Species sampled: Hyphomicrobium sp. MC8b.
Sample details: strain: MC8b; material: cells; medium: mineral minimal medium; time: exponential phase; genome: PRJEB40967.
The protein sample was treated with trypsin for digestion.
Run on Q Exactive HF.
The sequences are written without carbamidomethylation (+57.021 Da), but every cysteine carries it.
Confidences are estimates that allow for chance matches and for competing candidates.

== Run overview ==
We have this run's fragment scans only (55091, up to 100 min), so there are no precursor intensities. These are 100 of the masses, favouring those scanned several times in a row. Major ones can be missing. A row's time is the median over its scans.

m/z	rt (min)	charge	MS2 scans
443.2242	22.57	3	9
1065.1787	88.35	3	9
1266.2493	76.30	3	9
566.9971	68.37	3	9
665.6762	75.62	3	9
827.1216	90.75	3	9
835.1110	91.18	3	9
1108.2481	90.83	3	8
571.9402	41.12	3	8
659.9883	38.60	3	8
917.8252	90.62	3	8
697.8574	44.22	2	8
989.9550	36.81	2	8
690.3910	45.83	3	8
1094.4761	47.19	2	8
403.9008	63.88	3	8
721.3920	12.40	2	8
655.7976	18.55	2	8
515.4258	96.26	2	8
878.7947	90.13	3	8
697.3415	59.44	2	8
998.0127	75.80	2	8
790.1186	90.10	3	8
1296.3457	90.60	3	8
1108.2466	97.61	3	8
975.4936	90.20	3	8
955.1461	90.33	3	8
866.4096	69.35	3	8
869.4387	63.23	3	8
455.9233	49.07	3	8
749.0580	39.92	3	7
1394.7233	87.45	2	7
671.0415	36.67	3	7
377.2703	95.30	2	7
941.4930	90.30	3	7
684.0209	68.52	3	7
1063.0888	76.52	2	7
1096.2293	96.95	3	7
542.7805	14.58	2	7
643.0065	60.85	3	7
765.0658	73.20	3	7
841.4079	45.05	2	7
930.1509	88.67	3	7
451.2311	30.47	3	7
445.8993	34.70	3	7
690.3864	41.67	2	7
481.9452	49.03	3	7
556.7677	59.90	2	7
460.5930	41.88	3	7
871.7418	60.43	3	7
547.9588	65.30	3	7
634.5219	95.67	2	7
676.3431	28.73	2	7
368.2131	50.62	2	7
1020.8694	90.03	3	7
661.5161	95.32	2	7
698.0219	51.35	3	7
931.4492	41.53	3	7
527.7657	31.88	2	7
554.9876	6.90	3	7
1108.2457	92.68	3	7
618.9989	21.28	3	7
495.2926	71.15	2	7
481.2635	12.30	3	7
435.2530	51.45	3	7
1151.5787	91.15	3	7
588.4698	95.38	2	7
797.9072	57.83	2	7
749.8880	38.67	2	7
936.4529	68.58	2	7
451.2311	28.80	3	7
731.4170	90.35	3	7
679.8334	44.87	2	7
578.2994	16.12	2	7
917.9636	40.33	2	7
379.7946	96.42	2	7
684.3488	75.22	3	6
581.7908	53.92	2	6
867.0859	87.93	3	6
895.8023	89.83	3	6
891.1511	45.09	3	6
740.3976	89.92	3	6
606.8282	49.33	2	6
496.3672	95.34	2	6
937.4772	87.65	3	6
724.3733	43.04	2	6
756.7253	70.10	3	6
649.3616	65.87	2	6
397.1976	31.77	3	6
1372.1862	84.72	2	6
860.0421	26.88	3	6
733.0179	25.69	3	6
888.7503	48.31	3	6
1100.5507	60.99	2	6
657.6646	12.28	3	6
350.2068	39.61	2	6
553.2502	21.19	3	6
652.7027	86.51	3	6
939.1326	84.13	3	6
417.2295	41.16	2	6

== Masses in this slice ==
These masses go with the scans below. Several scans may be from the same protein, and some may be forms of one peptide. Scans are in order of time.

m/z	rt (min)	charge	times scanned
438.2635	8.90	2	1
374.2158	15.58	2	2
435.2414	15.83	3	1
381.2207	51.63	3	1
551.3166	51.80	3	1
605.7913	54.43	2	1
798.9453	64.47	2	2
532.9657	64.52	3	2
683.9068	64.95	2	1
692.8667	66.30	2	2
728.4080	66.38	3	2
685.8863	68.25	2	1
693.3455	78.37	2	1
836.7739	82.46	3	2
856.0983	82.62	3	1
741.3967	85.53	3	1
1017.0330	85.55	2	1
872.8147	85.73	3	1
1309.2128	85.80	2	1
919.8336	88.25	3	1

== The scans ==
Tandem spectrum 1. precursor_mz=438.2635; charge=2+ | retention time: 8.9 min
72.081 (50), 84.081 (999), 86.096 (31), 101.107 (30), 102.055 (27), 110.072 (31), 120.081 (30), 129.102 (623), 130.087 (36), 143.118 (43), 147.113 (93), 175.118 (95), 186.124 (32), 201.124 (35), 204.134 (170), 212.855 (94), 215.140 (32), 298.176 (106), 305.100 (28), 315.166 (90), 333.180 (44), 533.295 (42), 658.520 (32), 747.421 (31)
First choice: KTLTVEGK
ID confidence: 0.99
Ions assigned: 147.113 -> y1, 204.134 -> y2, 333.180 -> y3, 533.295 -> y5, 747.421 -> y7, 129.102 -> y1-H2O, 130.087 -> y1-NH3, 186.124 -> y2-H2O, 315.166 -> y3-H2O, 101.107 -> a1, 72.081 -> imm V, 84.081 -> imm K-NH3, 86.096 -> imm L/I, 102.055 -> imm E

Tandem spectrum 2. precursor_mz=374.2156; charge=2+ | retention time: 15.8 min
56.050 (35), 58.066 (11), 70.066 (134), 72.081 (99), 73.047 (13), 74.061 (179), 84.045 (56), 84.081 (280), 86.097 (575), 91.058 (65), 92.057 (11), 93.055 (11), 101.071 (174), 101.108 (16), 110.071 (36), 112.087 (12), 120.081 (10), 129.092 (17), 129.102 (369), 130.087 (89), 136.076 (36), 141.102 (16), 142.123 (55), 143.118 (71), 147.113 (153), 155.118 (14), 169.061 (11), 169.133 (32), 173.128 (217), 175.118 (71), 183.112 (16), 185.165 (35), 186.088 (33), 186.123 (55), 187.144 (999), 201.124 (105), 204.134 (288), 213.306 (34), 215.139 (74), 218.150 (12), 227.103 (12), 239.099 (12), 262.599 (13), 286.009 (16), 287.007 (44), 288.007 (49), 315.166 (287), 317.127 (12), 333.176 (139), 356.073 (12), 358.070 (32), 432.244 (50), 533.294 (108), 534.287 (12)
Relative to scan 1, the neutral mass is about 128.10 Da lighter. The peaks in common include scan 1's y1, y2, y3 and y5.
First choice: TLTVEGK
ID confidence: 0.99
Ions assigned: 147.113 -> y1, 204.134 -> y2, 333.176 -> y3, 432.244 -> y4, 533.294 -> y5, 215.139 -> b2, 129.102 -> y1-H2O, 130.087 -> y1-NH3, 186.123 -> y2-H2O, 315.166 -> y3-H2O, 74.061 -> a1, 187.144 -> a2, 173.128 -> int. TV-CO, 183.112 -> int. TV-H2O, 201.124 -> int. TV, 72.081 -> imm V, 84.045 -> imm E-H2O, 84.081 -> imm K-NH3, 86.097 -> imm L/I, 101.108 -> imm K

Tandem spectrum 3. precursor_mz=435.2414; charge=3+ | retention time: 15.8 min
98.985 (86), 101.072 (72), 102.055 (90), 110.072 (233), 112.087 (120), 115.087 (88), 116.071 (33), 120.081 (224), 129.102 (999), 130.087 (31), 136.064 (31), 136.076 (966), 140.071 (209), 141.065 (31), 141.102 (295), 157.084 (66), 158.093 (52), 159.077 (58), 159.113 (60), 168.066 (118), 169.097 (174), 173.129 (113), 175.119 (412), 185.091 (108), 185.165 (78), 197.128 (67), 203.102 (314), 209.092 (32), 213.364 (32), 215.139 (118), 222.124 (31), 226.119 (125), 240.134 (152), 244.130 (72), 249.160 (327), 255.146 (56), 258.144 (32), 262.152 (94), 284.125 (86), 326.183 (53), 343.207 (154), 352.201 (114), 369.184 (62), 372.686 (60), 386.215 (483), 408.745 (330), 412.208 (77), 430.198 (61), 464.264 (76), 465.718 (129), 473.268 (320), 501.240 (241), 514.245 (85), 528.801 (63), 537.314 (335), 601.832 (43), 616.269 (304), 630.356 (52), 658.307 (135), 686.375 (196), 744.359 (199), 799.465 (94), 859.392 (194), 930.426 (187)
First choice: TEKEIGFRPAR
ID confidence: 0.99
Ions assigned: 175.119 -> y1, 343.207 -> y3, 352.201 -> y6++, 408.745 -> y7++, 473.268 -> y8++, 537.314 -> y9++, 601.832 -> y10++, 158.093 -> y1-NH3, 326.183 -> y3-NH3, 686.375 -> y6-NH3, 799.465 -> y7-NH3, 464.264 -> y8-H2O++, 528.801 -> y9-NH3++, 203.102 -> a2, 102.055 -> imm E, 112.087 -> imm R-NH3, 120.081 -> imm F

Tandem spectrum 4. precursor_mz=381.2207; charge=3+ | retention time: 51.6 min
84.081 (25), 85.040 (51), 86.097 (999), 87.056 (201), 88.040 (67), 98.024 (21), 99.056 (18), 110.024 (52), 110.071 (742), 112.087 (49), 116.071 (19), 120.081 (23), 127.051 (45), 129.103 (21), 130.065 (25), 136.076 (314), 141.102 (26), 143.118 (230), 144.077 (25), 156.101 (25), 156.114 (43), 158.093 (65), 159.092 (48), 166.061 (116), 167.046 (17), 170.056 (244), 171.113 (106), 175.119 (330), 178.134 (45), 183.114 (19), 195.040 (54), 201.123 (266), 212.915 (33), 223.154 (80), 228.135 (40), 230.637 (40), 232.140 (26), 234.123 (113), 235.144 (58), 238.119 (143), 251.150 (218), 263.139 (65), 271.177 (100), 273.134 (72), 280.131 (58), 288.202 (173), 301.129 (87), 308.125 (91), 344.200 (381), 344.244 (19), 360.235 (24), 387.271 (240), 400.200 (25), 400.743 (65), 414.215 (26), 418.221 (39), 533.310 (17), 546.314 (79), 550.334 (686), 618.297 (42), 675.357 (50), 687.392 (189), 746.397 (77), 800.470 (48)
First choice: NGGILHYVLR
ID confidence: 0.99
Ions assigned: 175.119 -> y1, 288.202 -> y2, 387.271 -> y3, 550.334 -> y4, 687.392 -> y5, 344.200 -> y5++, 800.470 -> y6, 400.743 -> y6++, 158.093 -> y1-NH3, 271.177 -> y2-NH3, 533.310 -> y4-NH3, 87.056 -> a1, 144.077 -> a2, 143.118 -> int. GI-CO, 171.113 -> int. GI, 223.154 -> int. LH-CO, 228.135 -> int. GGI, 235.144 -> int. YV-CO, 251.150 -> int. LH, 263.139 -> int. YV, 273.134 -> int. HY-CO, 301.129 -> int. HY, 400.200 -> int. HYV, 414.215 -> int. LHY, 86.097 -> imm L/I, 110.071 -> imm H, 112.087 -> imm R-NH3, 136.076 -> imm Y

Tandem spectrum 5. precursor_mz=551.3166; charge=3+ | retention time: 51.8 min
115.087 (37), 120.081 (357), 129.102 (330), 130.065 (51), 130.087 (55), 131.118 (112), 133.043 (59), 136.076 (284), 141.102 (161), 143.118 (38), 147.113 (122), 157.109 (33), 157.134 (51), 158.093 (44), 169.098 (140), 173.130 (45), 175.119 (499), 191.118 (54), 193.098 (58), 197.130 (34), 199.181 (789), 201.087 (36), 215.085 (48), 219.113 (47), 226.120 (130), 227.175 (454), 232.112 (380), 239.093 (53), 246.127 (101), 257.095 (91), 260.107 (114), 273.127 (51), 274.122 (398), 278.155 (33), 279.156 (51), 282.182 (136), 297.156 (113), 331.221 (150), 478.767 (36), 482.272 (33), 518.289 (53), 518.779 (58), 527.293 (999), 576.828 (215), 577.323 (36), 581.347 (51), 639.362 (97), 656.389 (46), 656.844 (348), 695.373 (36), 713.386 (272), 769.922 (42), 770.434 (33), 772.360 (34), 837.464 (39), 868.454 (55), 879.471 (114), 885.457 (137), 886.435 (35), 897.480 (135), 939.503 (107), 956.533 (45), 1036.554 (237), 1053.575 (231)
First choice: ILICVPAGATPVERR
ID confidence: 0.99
Ions assigned: 175.119 -> y1, 331.221 -> y2, 656.389 -> y5, 956.533 -> y9, 478.767 -> y9++, 1053.575 -> y10, 527.293 -> y10++, 576.828 -> y11++, 656.844 -> y12++, 713.386 -> y13++, 769.922 -> y14++, 227.175 -> b2, 157.109 -> y1-H2O, 158.093 -> y1-NH3, 639.362 -> y5-NH3, 939.503 -> y9-NH3, 1036.554 -> y10-NH3, 518.289 -> y10-H2O++, 518.779 -> y10-NH3++, 581.347 -> b5-H2O, 199.181 -> a2, 141.102 -> int. PA-CO, 169.098 -> int. PA, 197.130 -> int. VP, 226.120 -> int. PAG, 232.112 -> int. CV-CO, 246.127 -> int. IC-CO, 260.107 -> int. CV, 274.122 -> int. IC, 297.156 -> int. PAGA, 482.272 -> int. PVER, 133.043 -> imm C(cam)

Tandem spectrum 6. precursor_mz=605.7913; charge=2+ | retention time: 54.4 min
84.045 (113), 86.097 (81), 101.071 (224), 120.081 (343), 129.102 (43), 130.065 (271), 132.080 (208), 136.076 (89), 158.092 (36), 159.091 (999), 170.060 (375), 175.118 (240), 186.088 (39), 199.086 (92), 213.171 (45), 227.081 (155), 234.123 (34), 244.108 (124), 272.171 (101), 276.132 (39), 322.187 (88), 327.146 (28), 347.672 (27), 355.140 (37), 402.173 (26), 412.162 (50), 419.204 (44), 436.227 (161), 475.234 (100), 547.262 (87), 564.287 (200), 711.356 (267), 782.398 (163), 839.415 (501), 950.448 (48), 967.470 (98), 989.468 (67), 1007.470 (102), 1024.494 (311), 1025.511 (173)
First choice: WGQGAFQNFR
ID confidence: 0.99
Ions assigned: 175.118 -> y1, 322.187 -> y2, 436.227 -> y3, 564.287 -> y4, 711.356 -> y5, 782.398 -> y6, 839.415 -> y7, 967.470 -> y8, 1024.494 -> y9, 244.108 -> b2, 158.092 -> y1-NH3, 419.204 -> y3-NH3, 547.262 -> y4-NH3, 347.672 -> y5-NH3++, 950.448 -> y8-NH3, 1007.470 -> y9-NH3, 355.140 -> b3-NH3, 412.162 -> b4-NH3, 186.088 -> int. GQ, 276.132 -> int. FQ, 84.045 -> imm Q-NH3, 101.071 -> imm Q, 120.081 -> imm F, 159.091 -> imm W

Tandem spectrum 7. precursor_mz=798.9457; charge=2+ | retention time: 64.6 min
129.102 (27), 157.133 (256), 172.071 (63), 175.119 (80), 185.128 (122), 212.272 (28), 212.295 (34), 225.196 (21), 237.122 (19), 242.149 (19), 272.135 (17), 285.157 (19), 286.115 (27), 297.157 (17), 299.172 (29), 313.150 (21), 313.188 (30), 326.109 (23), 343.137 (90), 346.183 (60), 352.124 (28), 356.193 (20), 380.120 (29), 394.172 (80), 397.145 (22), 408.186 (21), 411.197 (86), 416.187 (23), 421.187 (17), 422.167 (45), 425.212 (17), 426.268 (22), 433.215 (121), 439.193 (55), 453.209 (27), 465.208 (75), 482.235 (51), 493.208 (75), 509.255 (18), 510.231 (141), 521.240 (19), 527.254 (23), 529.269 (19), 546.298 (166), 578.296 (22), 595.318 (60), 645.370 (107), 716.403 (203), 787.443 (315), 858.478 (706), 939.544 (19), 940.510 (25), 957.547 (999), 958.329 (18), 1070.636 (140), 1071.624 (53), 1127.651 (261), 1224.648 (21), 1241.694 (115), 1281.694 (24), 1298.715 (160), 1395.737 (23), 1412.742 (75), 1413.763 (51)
First choice: AINGNGIVAAAVLSGNR
ID confidence: 0.99
Ions assigned: 175.119 -> y1, 346.183 -> y3, 433.215 -> y4, 546.298 -> y5, 645.370 -> y6, 716.403 -> y7, 787.443 -> y8, 858.478 -> y9, 957.547 -> y10, 1070.636 -> y11, 1127.651 -> y12, 1241.694 -> y13, 1298.715 -> y14, 185.128 -> b2, 299.172 -> b3, 356.193 -> b4, 527.254 -> b6, 272.135 -> y2-NH3, 416.187 -> y4-NH3, 529.269 -> y5-NH3, 939.544 -> y10-H2O, 1281.694 -> y14-NH3, 1395.737 -> y15-NH3, 453.209 -> b5-NH3, 510.231 -> b6-NH3, 157.133 -> a2, 172.071 -> int. NG, 242.149 -> int. VAA, 285.157 -> int. ING, 286.115 -> int. NGN, 313.188 -> int. VAAA, 343.137 -> int. NGNG

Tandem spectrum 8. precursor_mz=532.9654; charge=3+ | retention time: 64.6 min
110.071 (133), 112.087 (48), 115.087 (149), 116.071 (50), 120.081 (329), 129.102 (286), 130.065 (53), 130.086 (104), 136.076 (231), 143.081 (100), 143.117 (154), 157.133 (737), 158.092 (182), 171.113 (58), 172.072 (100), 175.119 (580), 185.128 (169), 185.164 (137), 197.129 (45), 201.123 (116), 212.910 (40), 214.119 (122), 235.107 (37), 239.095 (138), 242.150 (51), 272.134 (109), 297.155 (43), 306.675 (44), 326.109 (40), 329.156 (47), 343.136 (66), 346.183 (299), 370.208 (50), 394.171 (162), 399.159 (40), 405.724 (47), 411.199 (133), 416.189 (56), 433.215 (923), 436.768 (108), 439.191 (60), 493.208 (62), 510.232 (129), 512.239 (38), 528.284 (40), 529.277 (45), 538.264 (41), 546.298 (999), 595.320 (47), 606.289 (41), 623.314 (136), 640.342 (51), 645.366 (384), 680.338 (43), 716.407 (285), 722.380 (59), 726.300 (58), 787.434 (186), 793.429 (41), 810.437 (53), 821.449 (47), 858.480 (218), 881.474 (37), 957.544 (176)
Same neutral mass as scan 7, at another charge and at about the same time. The peaks in common include scan 7's y3, y4, y5, y6, y7, y8, y9 and y10.
First choice: AINGNGIVAAAVLSGNR
ID confidence: 0.99
Ions assigned: 175.119 -> y1, 346.183 -> y3, 433.215 -> y4, 546.298 -> y5, 645.366 -> y6, 716.407 -> y7, 787.434 -> y8, 858.480 -> y9, 957.544 -> y10, 185.128 -> b2, 640.342 -> b7, 810.437 -> b9, 881.474 -> b10, 158.092 -> y1-NH3, 272.134 -> y2-NH3, 329.156 -> y3-NH3, 416.189 -> y4-NH3, 528.284 -> y5-H2O, 529.277 -> y5-NH3, 510.232 -> b6-NH3, 623.314 -> b7-NH3, 722.380 -> b8-NH3, 793.429 -> b9-NH3, 157.133 -> a2, 115.087 -> int. AA-CO, 143.081 -> int. AA, 143.117 -> int. GI-CO, 171.113 -> int. GI, 172.072 -> int. NG, 201.123 -> int. LS, 214.119 -> int. AAA, 242.150 -> int. VAA, 343.136 -> int. NGNG, 112.087 -> imm R-NH3

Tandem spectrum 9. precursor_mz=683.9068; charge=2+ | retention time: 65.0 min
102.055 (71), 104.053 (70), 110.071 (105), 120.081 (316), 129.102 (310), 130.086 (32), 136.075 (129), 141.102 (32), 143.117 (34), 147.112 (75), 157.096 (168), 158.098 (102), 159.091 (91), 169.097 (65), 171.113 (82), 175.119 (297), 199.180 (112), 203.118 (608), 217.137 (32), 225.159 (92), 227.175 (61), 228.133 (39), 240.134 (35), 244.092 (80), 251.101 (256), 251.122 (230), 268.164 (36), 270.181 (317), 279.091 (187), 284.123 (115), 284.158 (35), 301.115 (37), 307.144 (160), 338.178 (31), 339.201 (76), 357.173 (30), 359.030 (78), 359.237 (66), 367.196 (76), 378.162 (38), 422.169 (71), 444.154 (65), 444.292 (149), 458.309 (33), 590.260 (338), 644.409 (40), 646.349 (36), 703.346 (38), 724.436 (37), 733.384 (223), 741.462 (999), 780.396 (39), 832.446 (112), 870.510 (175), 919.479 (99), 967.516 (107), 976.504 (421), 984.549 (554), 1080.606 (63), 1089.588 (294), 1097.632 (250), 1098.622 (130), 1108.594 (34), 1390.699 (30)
First choice: GVIINEPSVVAIR
ID confidence: 0.99
Ions assigned: 175.119 -> y1, 359.237 -> y3, 458.309 -> y4, 644.409 -> y6, 741.462 -> y7, 870.510 -> y8, 984.549 -> y9, 1097.632 -> y10, 157.096 -> b2, 270.181 -> b3, 724.436 -> y7-NH3, 967.516 -> y9-NH3, 1080.606 -> y10-NH3, 129.102 -> a2, 284.158 -> int. PSV, 102.055 -> imm E

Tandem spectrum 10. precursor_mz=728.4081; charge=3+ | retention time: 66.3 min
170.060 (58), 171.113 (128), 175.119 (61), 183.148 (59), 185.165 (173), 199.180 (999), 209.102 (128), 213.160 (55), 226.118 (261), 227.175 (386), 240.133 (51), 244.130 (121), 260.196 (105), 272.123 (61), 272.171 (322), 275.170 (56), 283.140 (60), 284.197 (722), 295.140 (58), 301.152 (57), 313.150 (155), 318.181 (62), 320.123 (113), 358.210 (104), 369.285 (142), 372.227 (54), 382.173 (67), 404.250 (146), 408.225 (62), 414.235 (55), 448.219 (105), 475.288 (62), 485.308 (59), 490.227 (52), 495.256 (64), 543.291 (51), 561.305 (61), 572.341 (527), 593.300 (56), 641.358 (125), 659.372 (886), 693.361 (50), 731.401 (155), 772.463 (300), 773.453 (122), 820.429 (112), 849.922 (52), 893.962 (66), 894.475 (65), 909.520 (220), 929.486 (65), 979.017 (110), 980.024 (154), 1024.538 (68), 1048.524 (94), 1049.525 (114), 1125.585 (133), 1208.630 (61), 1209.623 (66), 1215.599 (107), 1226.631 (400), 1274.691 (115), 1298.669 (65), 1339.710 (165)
First choice: ILGLFGDKITTDHISPAGSIK
ID confidence: 0.99
Ions assigned: 260.196 -> y2, 404.250 -> y4, 475.288 -> y5, 572.341 -> y6, 659.372 -> y7, 772.463 -> y8, 909.520 -> y9, 1024.538 -> y10, 1125.585 -> y11, 1226.631 -> y12, 1339.710 -> y13, 820.429 -> y16++, 893.962 -> y17++, 979.017 -> y19++, 227.175 -> b2, 284.197 -> b3, 1274.691 -> b12, 641.358 -> y7-H2O, 1208.630 -> y12-H2O, 1209.623 -> y12-NH3, 414.235 -> b8-NH3++, 199.180 -> a2, 171.113 -> int. LG, 226.118 -> int. PAG, 244.130 -> int. DK, 301.152 -> int. GDK, 313.150 -> int. SPAG, 318.181 -> int. GLF, 320.123 -> int. FGD, 448.219 -> int. FGDK

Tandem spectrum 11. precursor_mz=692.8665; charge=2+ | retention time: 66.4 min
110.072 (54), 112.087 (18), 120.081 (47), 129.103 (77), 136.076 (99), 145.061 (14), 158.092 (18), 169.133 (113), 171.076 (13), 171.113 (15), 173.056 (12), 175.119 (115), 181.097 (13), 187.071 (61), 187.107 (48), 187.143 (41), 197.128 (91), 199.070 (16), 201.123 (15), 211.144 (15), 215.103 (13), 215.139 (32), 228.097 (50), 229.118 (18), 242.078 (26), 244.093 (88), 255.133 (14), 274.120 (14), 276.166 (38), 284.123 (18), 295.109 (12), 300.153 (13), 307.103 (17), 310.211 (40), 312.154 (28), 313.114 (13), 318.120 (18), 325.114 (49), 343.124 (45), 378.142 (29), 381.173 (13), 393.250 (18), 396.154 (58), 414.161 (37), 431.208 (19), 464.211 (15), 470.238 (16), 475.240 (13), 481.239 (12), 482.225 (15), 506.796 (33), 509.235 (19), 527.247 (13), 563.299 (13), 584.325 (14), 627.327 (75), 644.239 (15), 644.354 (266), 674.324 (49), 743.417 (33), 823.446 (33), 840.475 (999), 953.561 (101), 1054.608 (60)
First choice: ADGTSIPVPVLCR
ID confidence: 0.85
Competing matches: ADGSTIPVPVLCR (prob. 0.15)
Ions assigned for the leading candidate: 175.119 -> y1, 644.354 -> y5, 743.417 -> y6, 840.475 -> y7, 953.561 -> y8, 187.071 -> b2, 244.093 -> b3, 158.092 -> y1-NH3, 318.120 -> y2-NH3, 431.208 -> y3-NH3, 627.327 -> y5-NH3, 823.446 -> y7-NH3, 414.161 -> b5-H2O, 527.247 -> b6-H2O, 145.061 -> int. DG-CO, 169.133 -> int. PV-CO, 173.056 -> int. DG, 197.128 -> int. PV, 201.123 -> int. SI, 211.144 -> int. IP, 274.120 -> int. LC, 310.211 -> int. IPV, 393.250 -> int. PVPV, 112.087 -> imm R-NH3

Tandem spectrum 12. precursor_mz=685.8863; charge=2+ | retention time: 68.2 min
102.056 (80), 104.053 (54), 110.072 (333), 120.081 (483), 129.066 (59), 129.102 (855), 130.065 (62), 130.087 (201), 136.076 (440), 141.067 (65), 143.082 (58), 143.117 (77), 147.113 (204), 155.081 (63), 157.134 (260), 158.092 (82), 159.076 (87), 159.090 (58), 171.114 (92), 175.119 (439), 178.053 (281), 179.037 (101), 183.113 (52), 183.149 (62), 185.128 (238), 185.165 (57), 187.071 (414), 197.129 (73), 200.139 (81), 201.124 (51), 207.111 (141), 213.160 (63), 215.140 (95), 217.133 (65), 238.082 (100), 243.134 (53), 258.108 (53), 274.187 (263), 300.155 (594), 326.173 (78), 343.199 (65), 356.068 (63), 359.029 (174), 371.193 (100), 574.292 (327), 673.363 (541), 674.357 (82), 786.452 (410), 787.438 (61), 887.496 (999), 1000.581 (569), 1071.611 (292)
First choice: GELALTLVNGEVR
ID confidence: 0.99
Ions assigned: 175.119 -> y1, 274.187 -> y2, 574.292 -> y5, 673.363 -> y6, 786.452 -> y7, 887.496 -> y8, 1000.581 -> y9, 1071.611 -> y10, 187.071 -> b2, 300.155 -> b3, 371.193 -> b4, 158.092 -> y1-NH3, 159.076 -> a2, 343.199 -> a4, 157.134 -> int. LA-CO, 185.128 -> int. LA, 185.165 -> int. LV-CO, 197.129 -> int. LT-H2O, 213.160 -> int. LV, 215.140 -> int. LT, 243.134 -> int. EL, 102.056 -> imm E

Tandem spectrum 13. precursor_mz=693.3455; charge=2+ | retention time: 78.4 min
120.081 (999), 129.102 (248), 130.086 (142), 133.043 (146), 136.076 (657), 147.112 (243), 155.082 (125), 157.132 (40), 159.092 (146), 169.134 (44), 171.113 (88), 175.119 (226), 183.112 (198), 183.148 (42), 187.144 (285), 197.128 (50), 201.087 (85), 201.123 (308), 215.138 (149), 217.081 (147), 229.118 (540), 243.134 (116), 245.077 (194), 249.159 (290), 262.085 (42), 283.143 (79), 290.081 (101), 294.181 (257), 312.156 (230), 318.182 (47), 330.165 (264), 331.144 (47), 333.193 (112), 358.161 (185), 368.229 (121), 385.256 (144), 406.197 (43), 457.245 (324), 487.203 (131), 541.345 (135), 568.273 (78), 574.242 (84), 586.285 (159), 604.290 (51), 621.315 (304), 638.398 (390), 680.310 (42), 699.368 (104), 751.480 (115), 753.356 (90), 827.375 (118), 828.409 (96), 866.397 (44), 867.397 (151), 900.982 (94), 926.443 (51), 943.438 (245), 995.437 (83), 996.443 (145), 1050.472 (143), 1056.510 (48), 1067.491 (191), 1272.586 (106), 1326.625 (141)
First choice: IDTLDEIEYFK
ID confidence: 0.99
Ions assigned: 147.112 -> y1, 294.181 -> y2, 457.245 -> y3, 586.285 -> y4, 699.368 -> y5, 828.409 -> y6, 943.438 -> y7, 1272.586 -> y10, 229.118 -> b2, 330.165 -> b3, 129.102 -> y1-H2O, 130.086 -> y1-NH3, 568.273 -> y4-H2O, 406.197 -> y6-NH3++, 312.156 -> b3-H2O, 201.123 -> a2, 187.144 -> int. TL-CO, 197.128 -> int. TL-H2O, 215.138 -> int. TL, 217.081 -> int. DT, 243.134 -> int. EI, 245.077 -> int. DE, 358.161 -> int. LDE, 487.203 -> int. DEIE, 120.081 -> imm F, 136.076 -> imm Y

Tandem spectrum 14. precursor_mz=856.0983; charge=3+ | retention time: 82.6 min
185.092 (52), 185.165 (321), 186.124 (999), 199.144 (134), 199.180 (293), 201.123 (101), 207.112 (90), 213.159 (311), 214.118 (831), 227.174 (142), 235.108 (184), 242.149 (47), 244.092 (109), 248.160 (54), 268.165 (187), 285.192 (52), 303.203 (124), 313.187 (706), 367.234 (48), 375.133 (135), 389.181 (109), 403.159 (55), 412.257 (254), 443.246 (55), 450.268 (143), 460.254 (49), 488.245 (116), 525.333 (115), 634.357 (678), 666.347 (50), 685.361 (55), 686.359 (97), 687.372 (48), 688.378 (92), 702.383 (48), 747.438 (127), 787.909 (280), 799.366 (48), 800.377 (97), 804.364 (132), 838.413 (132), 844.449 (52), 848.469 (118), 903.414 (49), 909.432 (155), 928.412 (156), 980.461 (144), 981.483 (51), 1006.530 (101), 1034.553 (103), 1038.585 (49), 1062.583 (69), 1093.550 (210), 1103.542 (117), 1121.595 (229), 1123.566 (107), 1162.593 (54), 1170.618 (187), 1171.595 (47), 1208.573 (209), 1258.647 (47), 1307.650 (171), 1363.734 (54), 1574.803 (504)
First choice: VLMQDFTGVPAVVDLAAMRDGMTK isolated at M+1
ID confidence: 0.80
Competing matches: VLMQ[Deamidated]DFTGVPAVVDLAAMRDGMTK (prob. 0.10)
Ions assigned for the leading candidate: 248.160 -> y2, 909.432 -> y8, 980.461 -> y9, 1093.550 -> y10, 1208.573 -> y11, 1307.650 -> y12, 1574.803 -> y15, 787.909 -> y15++, 213.159 -> b2, 1258.647 -> b12, 981.483 -> y19-NH3++, 185.165 -> a2, 268.165 -> int. VPA, 367.234 -> int. VPAV, 375.133 -> int. MQD

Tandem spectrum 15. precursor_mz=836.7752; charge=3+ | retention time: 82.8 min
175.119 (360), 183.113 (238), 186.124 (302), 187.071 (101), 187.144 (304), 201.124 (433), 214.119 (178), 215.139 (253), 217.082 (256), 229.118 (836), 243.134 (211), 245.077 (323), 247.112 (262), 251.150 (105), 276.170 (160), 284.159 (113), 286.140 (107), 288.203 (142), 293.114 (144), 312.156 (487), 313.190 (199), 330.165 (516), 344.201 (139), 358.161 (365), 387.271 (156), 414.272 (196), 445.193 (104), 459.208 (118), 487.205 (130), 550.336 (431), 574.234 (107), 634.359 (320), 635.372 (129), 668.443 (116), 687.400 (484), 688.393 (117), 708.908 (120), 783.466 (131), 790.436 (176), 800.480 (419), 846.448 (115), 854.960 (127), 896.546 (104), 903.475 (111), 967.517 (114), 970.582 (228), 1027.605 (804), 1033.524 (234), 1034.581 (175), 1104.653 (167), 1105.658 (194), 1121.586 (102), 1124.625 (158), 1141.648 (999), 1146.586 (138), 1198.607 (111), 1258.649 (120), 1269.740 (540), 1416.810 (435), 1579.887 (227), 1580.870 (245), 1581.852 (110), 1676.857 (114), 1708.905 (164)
Against scan 13, this peptide measures about 1122.63 Da heavier. Shared peaks include that scan's b2 and b3. Shifted by that mass: scan 13's y1 to 1269.740 (y11 here), y2 to 1416.810 (y12 here), y3 to 1579.887 (y13 here), y4 to 1708.905 (y14 here).
First choice: IDTLDEIEYFKNGGILHYVLR
ID confidence: 0.99
Ions assigned: 175.119 -> y1, 288.203 -> y2, 387.271 -> y3, 550.336 -> y4, 687.400 -> y5, 344.201 -> y5++, 800.480 -> y6, 970.582 -> y8, 1027.605 -> y9, 1141.648 -> y10, 1269.740 -> y11, 635.372 -> y11++, 1416.810 -> y12, 708.908 -> y12++, 1579.887 -> y13, 790.436 -> y13++, 1708.905 -> y14, 854.960 -> y14++, 229.118 -> b2, 330.165 -> b3, 1124.625 -> y10-NH3, 846.448 -> y14-NH3++, 967.517 -> y16-NH3++, 312.156 -> b3-H2O, 201.124 -> a2, 187.144 -> int. TL-CO, 215.139 -> int. TL, 217.082 -> int. DT, 243.134 -> int. EI, 245.077 -> int. DE, 251.150 -> int. LH, 276.170 -> int. FK, 293.114 -> int. EY, 358.161 -> int. LDE, 445.193 -> int. DTLD, 459.208 -> int. TLDE, 487.205 -> int. DEIE

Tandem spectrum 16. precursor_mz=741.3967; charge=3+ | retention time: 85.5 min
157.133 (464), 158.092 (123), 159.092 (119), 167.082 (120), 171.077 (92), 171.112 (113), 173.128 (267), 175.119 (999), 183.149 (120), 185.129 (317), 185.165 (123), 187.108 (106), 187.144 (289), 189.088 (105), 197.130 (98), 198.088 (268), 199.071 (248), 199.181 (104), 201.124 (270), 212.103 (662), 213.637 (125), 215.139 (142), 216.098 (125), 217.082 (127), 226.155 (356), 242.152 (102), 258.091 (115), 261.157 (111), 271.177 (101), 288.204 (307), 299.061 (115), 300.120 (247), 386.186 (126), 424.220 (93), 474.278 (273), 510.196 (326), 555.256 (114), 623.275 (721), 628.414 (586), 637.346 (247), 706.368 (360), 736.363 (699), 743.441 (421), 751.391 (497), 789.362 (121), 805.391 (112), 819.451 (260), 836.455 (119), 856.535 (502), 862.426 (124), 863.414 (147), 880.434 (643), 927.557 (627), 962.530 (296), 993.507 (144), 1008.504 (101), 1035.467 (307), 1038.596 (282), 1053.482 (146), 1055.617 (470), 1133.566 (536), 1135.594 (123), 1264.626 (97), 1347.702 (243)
First choice: none found

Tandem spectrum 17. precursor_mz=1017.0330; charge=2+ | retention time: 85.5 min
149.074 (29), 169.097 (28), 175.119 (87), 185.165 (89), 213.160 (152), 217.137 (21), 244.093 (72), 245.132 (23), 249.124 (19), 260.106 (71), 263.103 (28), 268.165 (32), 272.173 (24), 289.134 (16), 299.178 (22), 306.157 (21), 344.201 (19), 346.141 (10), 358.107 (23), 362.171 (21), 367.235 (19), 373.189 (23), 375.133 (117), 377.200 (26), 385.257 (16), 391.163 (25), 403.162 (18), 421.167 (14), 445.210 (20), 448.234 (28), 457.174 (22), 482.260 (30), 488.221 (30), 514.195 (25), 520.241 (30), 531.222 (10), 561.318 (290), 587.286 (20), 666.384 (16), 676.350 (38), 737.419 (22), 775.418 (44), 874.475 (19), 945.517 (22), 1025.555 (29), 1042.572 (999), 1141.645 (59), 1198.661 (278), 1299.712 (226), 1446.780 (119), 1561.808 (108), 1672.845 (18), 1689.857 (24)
First choice: VLMQDFTGVPAVVDLAAMR
ID confidence: 0.99
Ions assigned: 175.119 -> y1, 306.157 -> y2, 377.200 -> y3, 448.234 -> y4, 561.318 -> y5, 676.350 -> y6, 775.418 -> y7, 874.475 -> y8, 945.517 -> y9, 1042.572 -> y10, 1141.645 -> y11, 1198.661 -> y12, 1299.712 -> y13, 1446.780 -> y14, 1561.808 -> y15, 1689.857 -> y16, 213.160 -> b2, 344.201 -> b3, 587.286 -> b5, 289.134 -> y2-NH3, 1025.555 -> y10-NH3, 1672.845 -> y16-NH3, 185.165 -> a2, 169.097 -> int. PA, 217.137 -> int. LM-CO, 244.093 -> int. QD, 245.132 -> int. LM, 249.124 -> int. FT, 260.106 -> int. MQ, 263.103 -> int. DF, 268.165 -> int. VPA, 367.235 -> int. VPAV, 373.189 -> int. LMQ, 375.133 -> int. MQD, 391.163 -> int. QDF, 482.260 -> int. PAVVD, 488.221 -> int. LMQD

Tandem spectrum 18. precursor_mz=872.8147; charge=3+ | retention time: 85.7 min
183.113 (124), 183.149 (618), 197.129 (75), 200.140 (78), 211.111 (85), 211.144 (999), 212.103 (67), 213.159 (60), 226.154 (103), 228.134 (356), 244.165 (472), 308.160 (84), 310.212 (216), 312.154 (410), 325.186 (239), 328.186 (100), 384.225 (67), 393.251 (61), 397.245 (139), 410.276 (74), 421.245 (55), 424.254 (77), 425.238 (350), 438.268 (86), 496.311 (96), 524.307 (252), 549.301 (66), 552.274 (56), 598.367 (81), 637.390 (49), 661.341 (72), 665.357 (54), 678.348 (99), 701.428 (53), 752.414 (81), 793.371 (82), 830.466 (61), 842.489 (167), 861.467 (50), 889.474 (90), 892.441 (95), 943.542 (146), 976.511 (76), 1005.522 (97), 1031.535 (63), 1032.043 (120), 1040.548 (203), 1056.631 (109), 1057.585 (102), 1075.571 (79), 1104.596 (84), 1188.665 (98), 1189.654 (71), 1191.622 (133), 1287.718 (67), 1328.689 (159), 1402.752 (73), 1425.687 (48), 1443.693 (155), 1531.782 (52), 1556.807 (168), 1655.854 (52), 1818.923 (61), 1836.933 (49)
First choice: INPLVPVDLVIDHSVIVDEFGTPK
ID confidence: 0.99
Ions assigned: 244.165 -> y2, 549.301 -> y5, 678.348 -> y6, 793.371 -> y7, 892.441 -> y8, 1005.522 -> y9, 1104.596 -> y10, 1191.622 -> y11, 1328.689 -> y12, 1443.693 -> y13, 1556.807 -> y14, 1655.854 -> y15, 1040.548 -> y19++, 228.134 -> b2, 325.186 -> b3, 438.268 -> b4, 226.154 -> y2-H2O, 328.186 -> y3-NH3, 384.225 -> y4-H2O, 1425.687 -> y13-H2O, 1031.535 -> y19-H2O++, 1032.043 -> y19-NH3++, 211.111 -> b2-NH3, 308.160 -> b3-NH3, 421.245 -> b4-NH3, 830.466 -> b8-H2O, 200.140 -> a2, 410.276 -> a4, 310.212 -> int. PLV, 312.154 -> int. PVD, 424.254 -> int. NPLV, 425.238 -> int. PVDL, 524.307 -> int. PVDLV, 637.390 -> int. PVDLVI

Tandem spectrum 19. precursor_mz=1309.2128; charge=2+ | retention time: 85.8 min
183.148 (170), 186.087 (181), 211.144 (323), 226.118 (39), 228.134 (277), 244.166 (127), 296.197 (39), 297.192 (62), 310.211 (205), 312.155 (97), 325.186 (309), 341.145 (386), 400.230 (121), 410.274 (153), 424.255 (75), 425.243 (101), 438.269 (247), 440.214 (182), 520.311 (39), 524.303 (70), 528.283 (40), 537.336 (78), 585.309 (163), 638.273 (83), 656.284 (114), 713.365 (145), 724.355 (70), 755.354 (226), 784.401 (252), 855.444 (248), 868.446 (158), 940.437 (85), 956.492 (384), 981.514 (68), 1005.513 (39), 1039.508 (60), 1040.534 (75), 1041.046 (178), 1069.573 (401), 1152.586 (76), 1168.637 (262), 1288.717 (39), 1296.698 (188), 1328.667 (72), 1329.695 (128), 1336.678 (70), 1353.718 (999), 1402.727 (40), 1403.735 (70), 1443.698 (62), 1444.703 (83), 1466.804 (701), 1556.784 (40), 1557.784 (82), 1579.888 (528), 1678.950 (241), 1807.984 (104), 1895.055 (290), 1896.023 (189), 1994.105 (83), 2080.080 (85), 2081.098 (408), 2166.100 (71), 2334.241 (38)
First choice: INPLVPVDLVIDHSVIVDEFGTPK isolated at M+1
ID confidence: 0.65
Ions assigned: 244.166 -> y2, 1005.513 -> y9, 1328.667 -> y12, 1443.698 -> y13, 1556.784 -> y14, 2080.080 -> y19, 1040.534 -> y19++, 228.134 -> b2, 325.186 -> b3, 438.269 -> b4, 537.336 -> b5, 1288.717 -> b12, 713.365 -> y13-H2O++, 520.311 -> b5-NH3, 297.192 -> a3, 410.274 -> a4, 1444.703 -> y13 isotope, 1557.784 -> y14 isotope, 2081.098 -> y19 isotope

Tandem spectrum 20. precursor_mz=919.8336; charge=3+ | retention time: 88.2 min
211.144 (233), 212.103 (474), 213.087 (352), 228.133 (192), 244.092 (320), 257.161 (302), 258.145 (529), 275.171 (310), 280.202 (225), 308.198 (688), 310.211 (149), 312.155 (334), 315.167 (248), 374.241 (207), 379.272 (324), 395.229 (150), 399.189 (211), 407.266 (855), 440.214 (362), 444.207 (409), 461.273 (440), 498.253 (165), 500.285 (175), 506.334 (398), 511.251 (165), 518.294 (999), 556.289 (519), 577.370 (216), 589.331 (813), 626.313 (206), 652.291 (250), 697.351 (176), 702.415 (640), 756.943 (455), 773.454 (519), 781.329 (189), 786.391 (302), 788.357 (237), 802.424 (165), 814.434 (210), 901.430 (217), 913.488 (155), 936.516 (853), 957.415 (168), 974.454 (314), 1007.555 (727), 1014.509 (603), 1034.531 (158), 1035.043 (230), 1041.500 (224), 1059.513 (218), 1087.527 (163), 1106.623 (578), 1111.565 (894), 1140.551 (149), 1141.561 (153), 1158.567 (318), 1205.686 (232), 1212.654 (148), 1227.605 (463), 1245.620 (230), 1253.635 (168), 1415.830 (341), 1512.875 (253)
First choice: VSPDVQANYLASPPLVVAYALAGSVQK
ID confidence: 0.99
Ions assigned: 275.171 -> y2, 374.241 -> y3, 461.273 -> y4, 518.294 -> y5, 589.331 -> y6, 702.415 -> y7, 773.454 -> y8, 936.516 -> y9, 1007.555 -> y10, 1106.623 -> y11, 1205.686 -> y12, 1415.830 -> y14, 1512.875 -> y15, 756.943 -> y15++, 399.189 -> b4, 498.253 -> b5, 626.313 -> b6, 697.351 -> b7, 974.454 -> b9, 1087.527 -> b10, 1158.567 -> b11, 1245.620 -> b12, 257.161 -> y2-H2O, 258.145 -> y2-NH3, 500.285 -> y5-H2O, 1141.561 -> b11-NH3, 1227.605 -> b12-H2O, 211.144 -> int. PL, 213.087 -> int. PD, 228.133 -> int. VQ, 308.198 -> int. PPL, 310.211 -> int. PLV, 312.155 -> int. PDV, 315.167 -> int. SVQ, 395.229 -> int. SPPL, 407.266 -> int. PPLV, 440.214 -> int. PDVQ, 506.334 -> int. PPLVV, 511.251 -> int. PDVQA, 577.370 -> int. PPLVVA

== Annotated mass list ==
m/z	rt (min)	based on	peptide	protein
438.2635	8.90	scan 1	KTLTVEGK	Aconitate hydratase (A0A1I7NSK1)
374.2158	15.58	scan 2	TLTVEGK	Aconitate hydratase (A0A1I7NSK1)
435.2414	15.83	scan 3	TEKEIGFRPAR	Aconitate hydratase (A0A1I7NSK1)
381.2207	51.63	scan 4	NGGILHYVLR	Aconitate hydratase (A0A1I7NSK1)
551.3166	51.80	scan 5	ILICVPAGATPVERR	mreB
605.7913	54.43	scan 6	WGQGAFQNFR	Aconitate hydratase (A0A1I7NSK1)
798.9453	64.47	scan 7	AINGNGIVAAAVLSGNR	Aconitate hydratase (A0A1I7NSK1)
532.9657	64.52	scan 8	AINGNGIVAAAVLSGNR	Aconitate hydratase (A0A1I7NSK1)
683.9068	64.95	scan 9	GVIINEPSVVAIR	mreB
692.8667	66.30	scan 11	ADGTSIPVPVLCR	Aconitate hydratase (A0A1I7NSK1)
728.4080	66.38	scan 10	ILGLFGDKITTDHISPAGSIK	a variant or close relative of Aconitate hydratase (A0A1I7NSK1)
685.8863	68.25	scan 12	GELALTLVNGEVR	-
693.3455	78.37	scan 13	IDTLDEIEYFK	a variant or close relative of Aconitate hydratase (A0A1I7NSK1)
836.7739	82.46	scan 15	IDTLDEIEYFKNGGILHYVLR	a variant or close relative of Aconitate hydratase (A0A1I7NSK1)
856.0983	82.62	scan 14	VLMQDFTGVPAVVDLAAMRDGMTK isolated at M+1 (uncertain)	Aconitate hydratase (A0A1I7NSK1)
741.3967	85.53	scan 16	unassigned	-
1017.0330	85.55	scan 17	VLMQDFTGVPAVVDLAAMR	Aconitate hydratase (A0A1I7NSK1)
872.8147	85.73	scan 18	INPLVPVDLVIDHSVIVDEFGTPK	Aconitate hydratase (A0A1I7NSK1)
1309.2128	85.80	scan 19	INPLVPVDLVIDHSVIVDEFGTPK isolated at M+1 (uncertain)	Aconitate hydratase (A0A1I7NSK1), if the peptide is right
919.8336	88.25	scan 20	VSPDVQANYLASPPLVVAYALAGSVQK	Aconitate hydratase (A0A1I7NSK1)

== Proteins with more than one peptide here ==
- Scans 1, 2, 3, 4, 6, 7, 8, 10, 11, 13, 14, 15, 17, 18 and 20: 14 peptides of Aconitate hydratase (SAMN04488557_3272, A0A1I7NSK1, Hyphomicrobium facile) or of its close relatives. Scan 19 may belong here too.
- Scans 5 and 9: 2 peptides of Cell shape-determining protein MreB (mreB, A0A1I7N3Y0, Hyphomicrobium facile). These scans cover residues 31-43 and 108-122 of its 346 residues.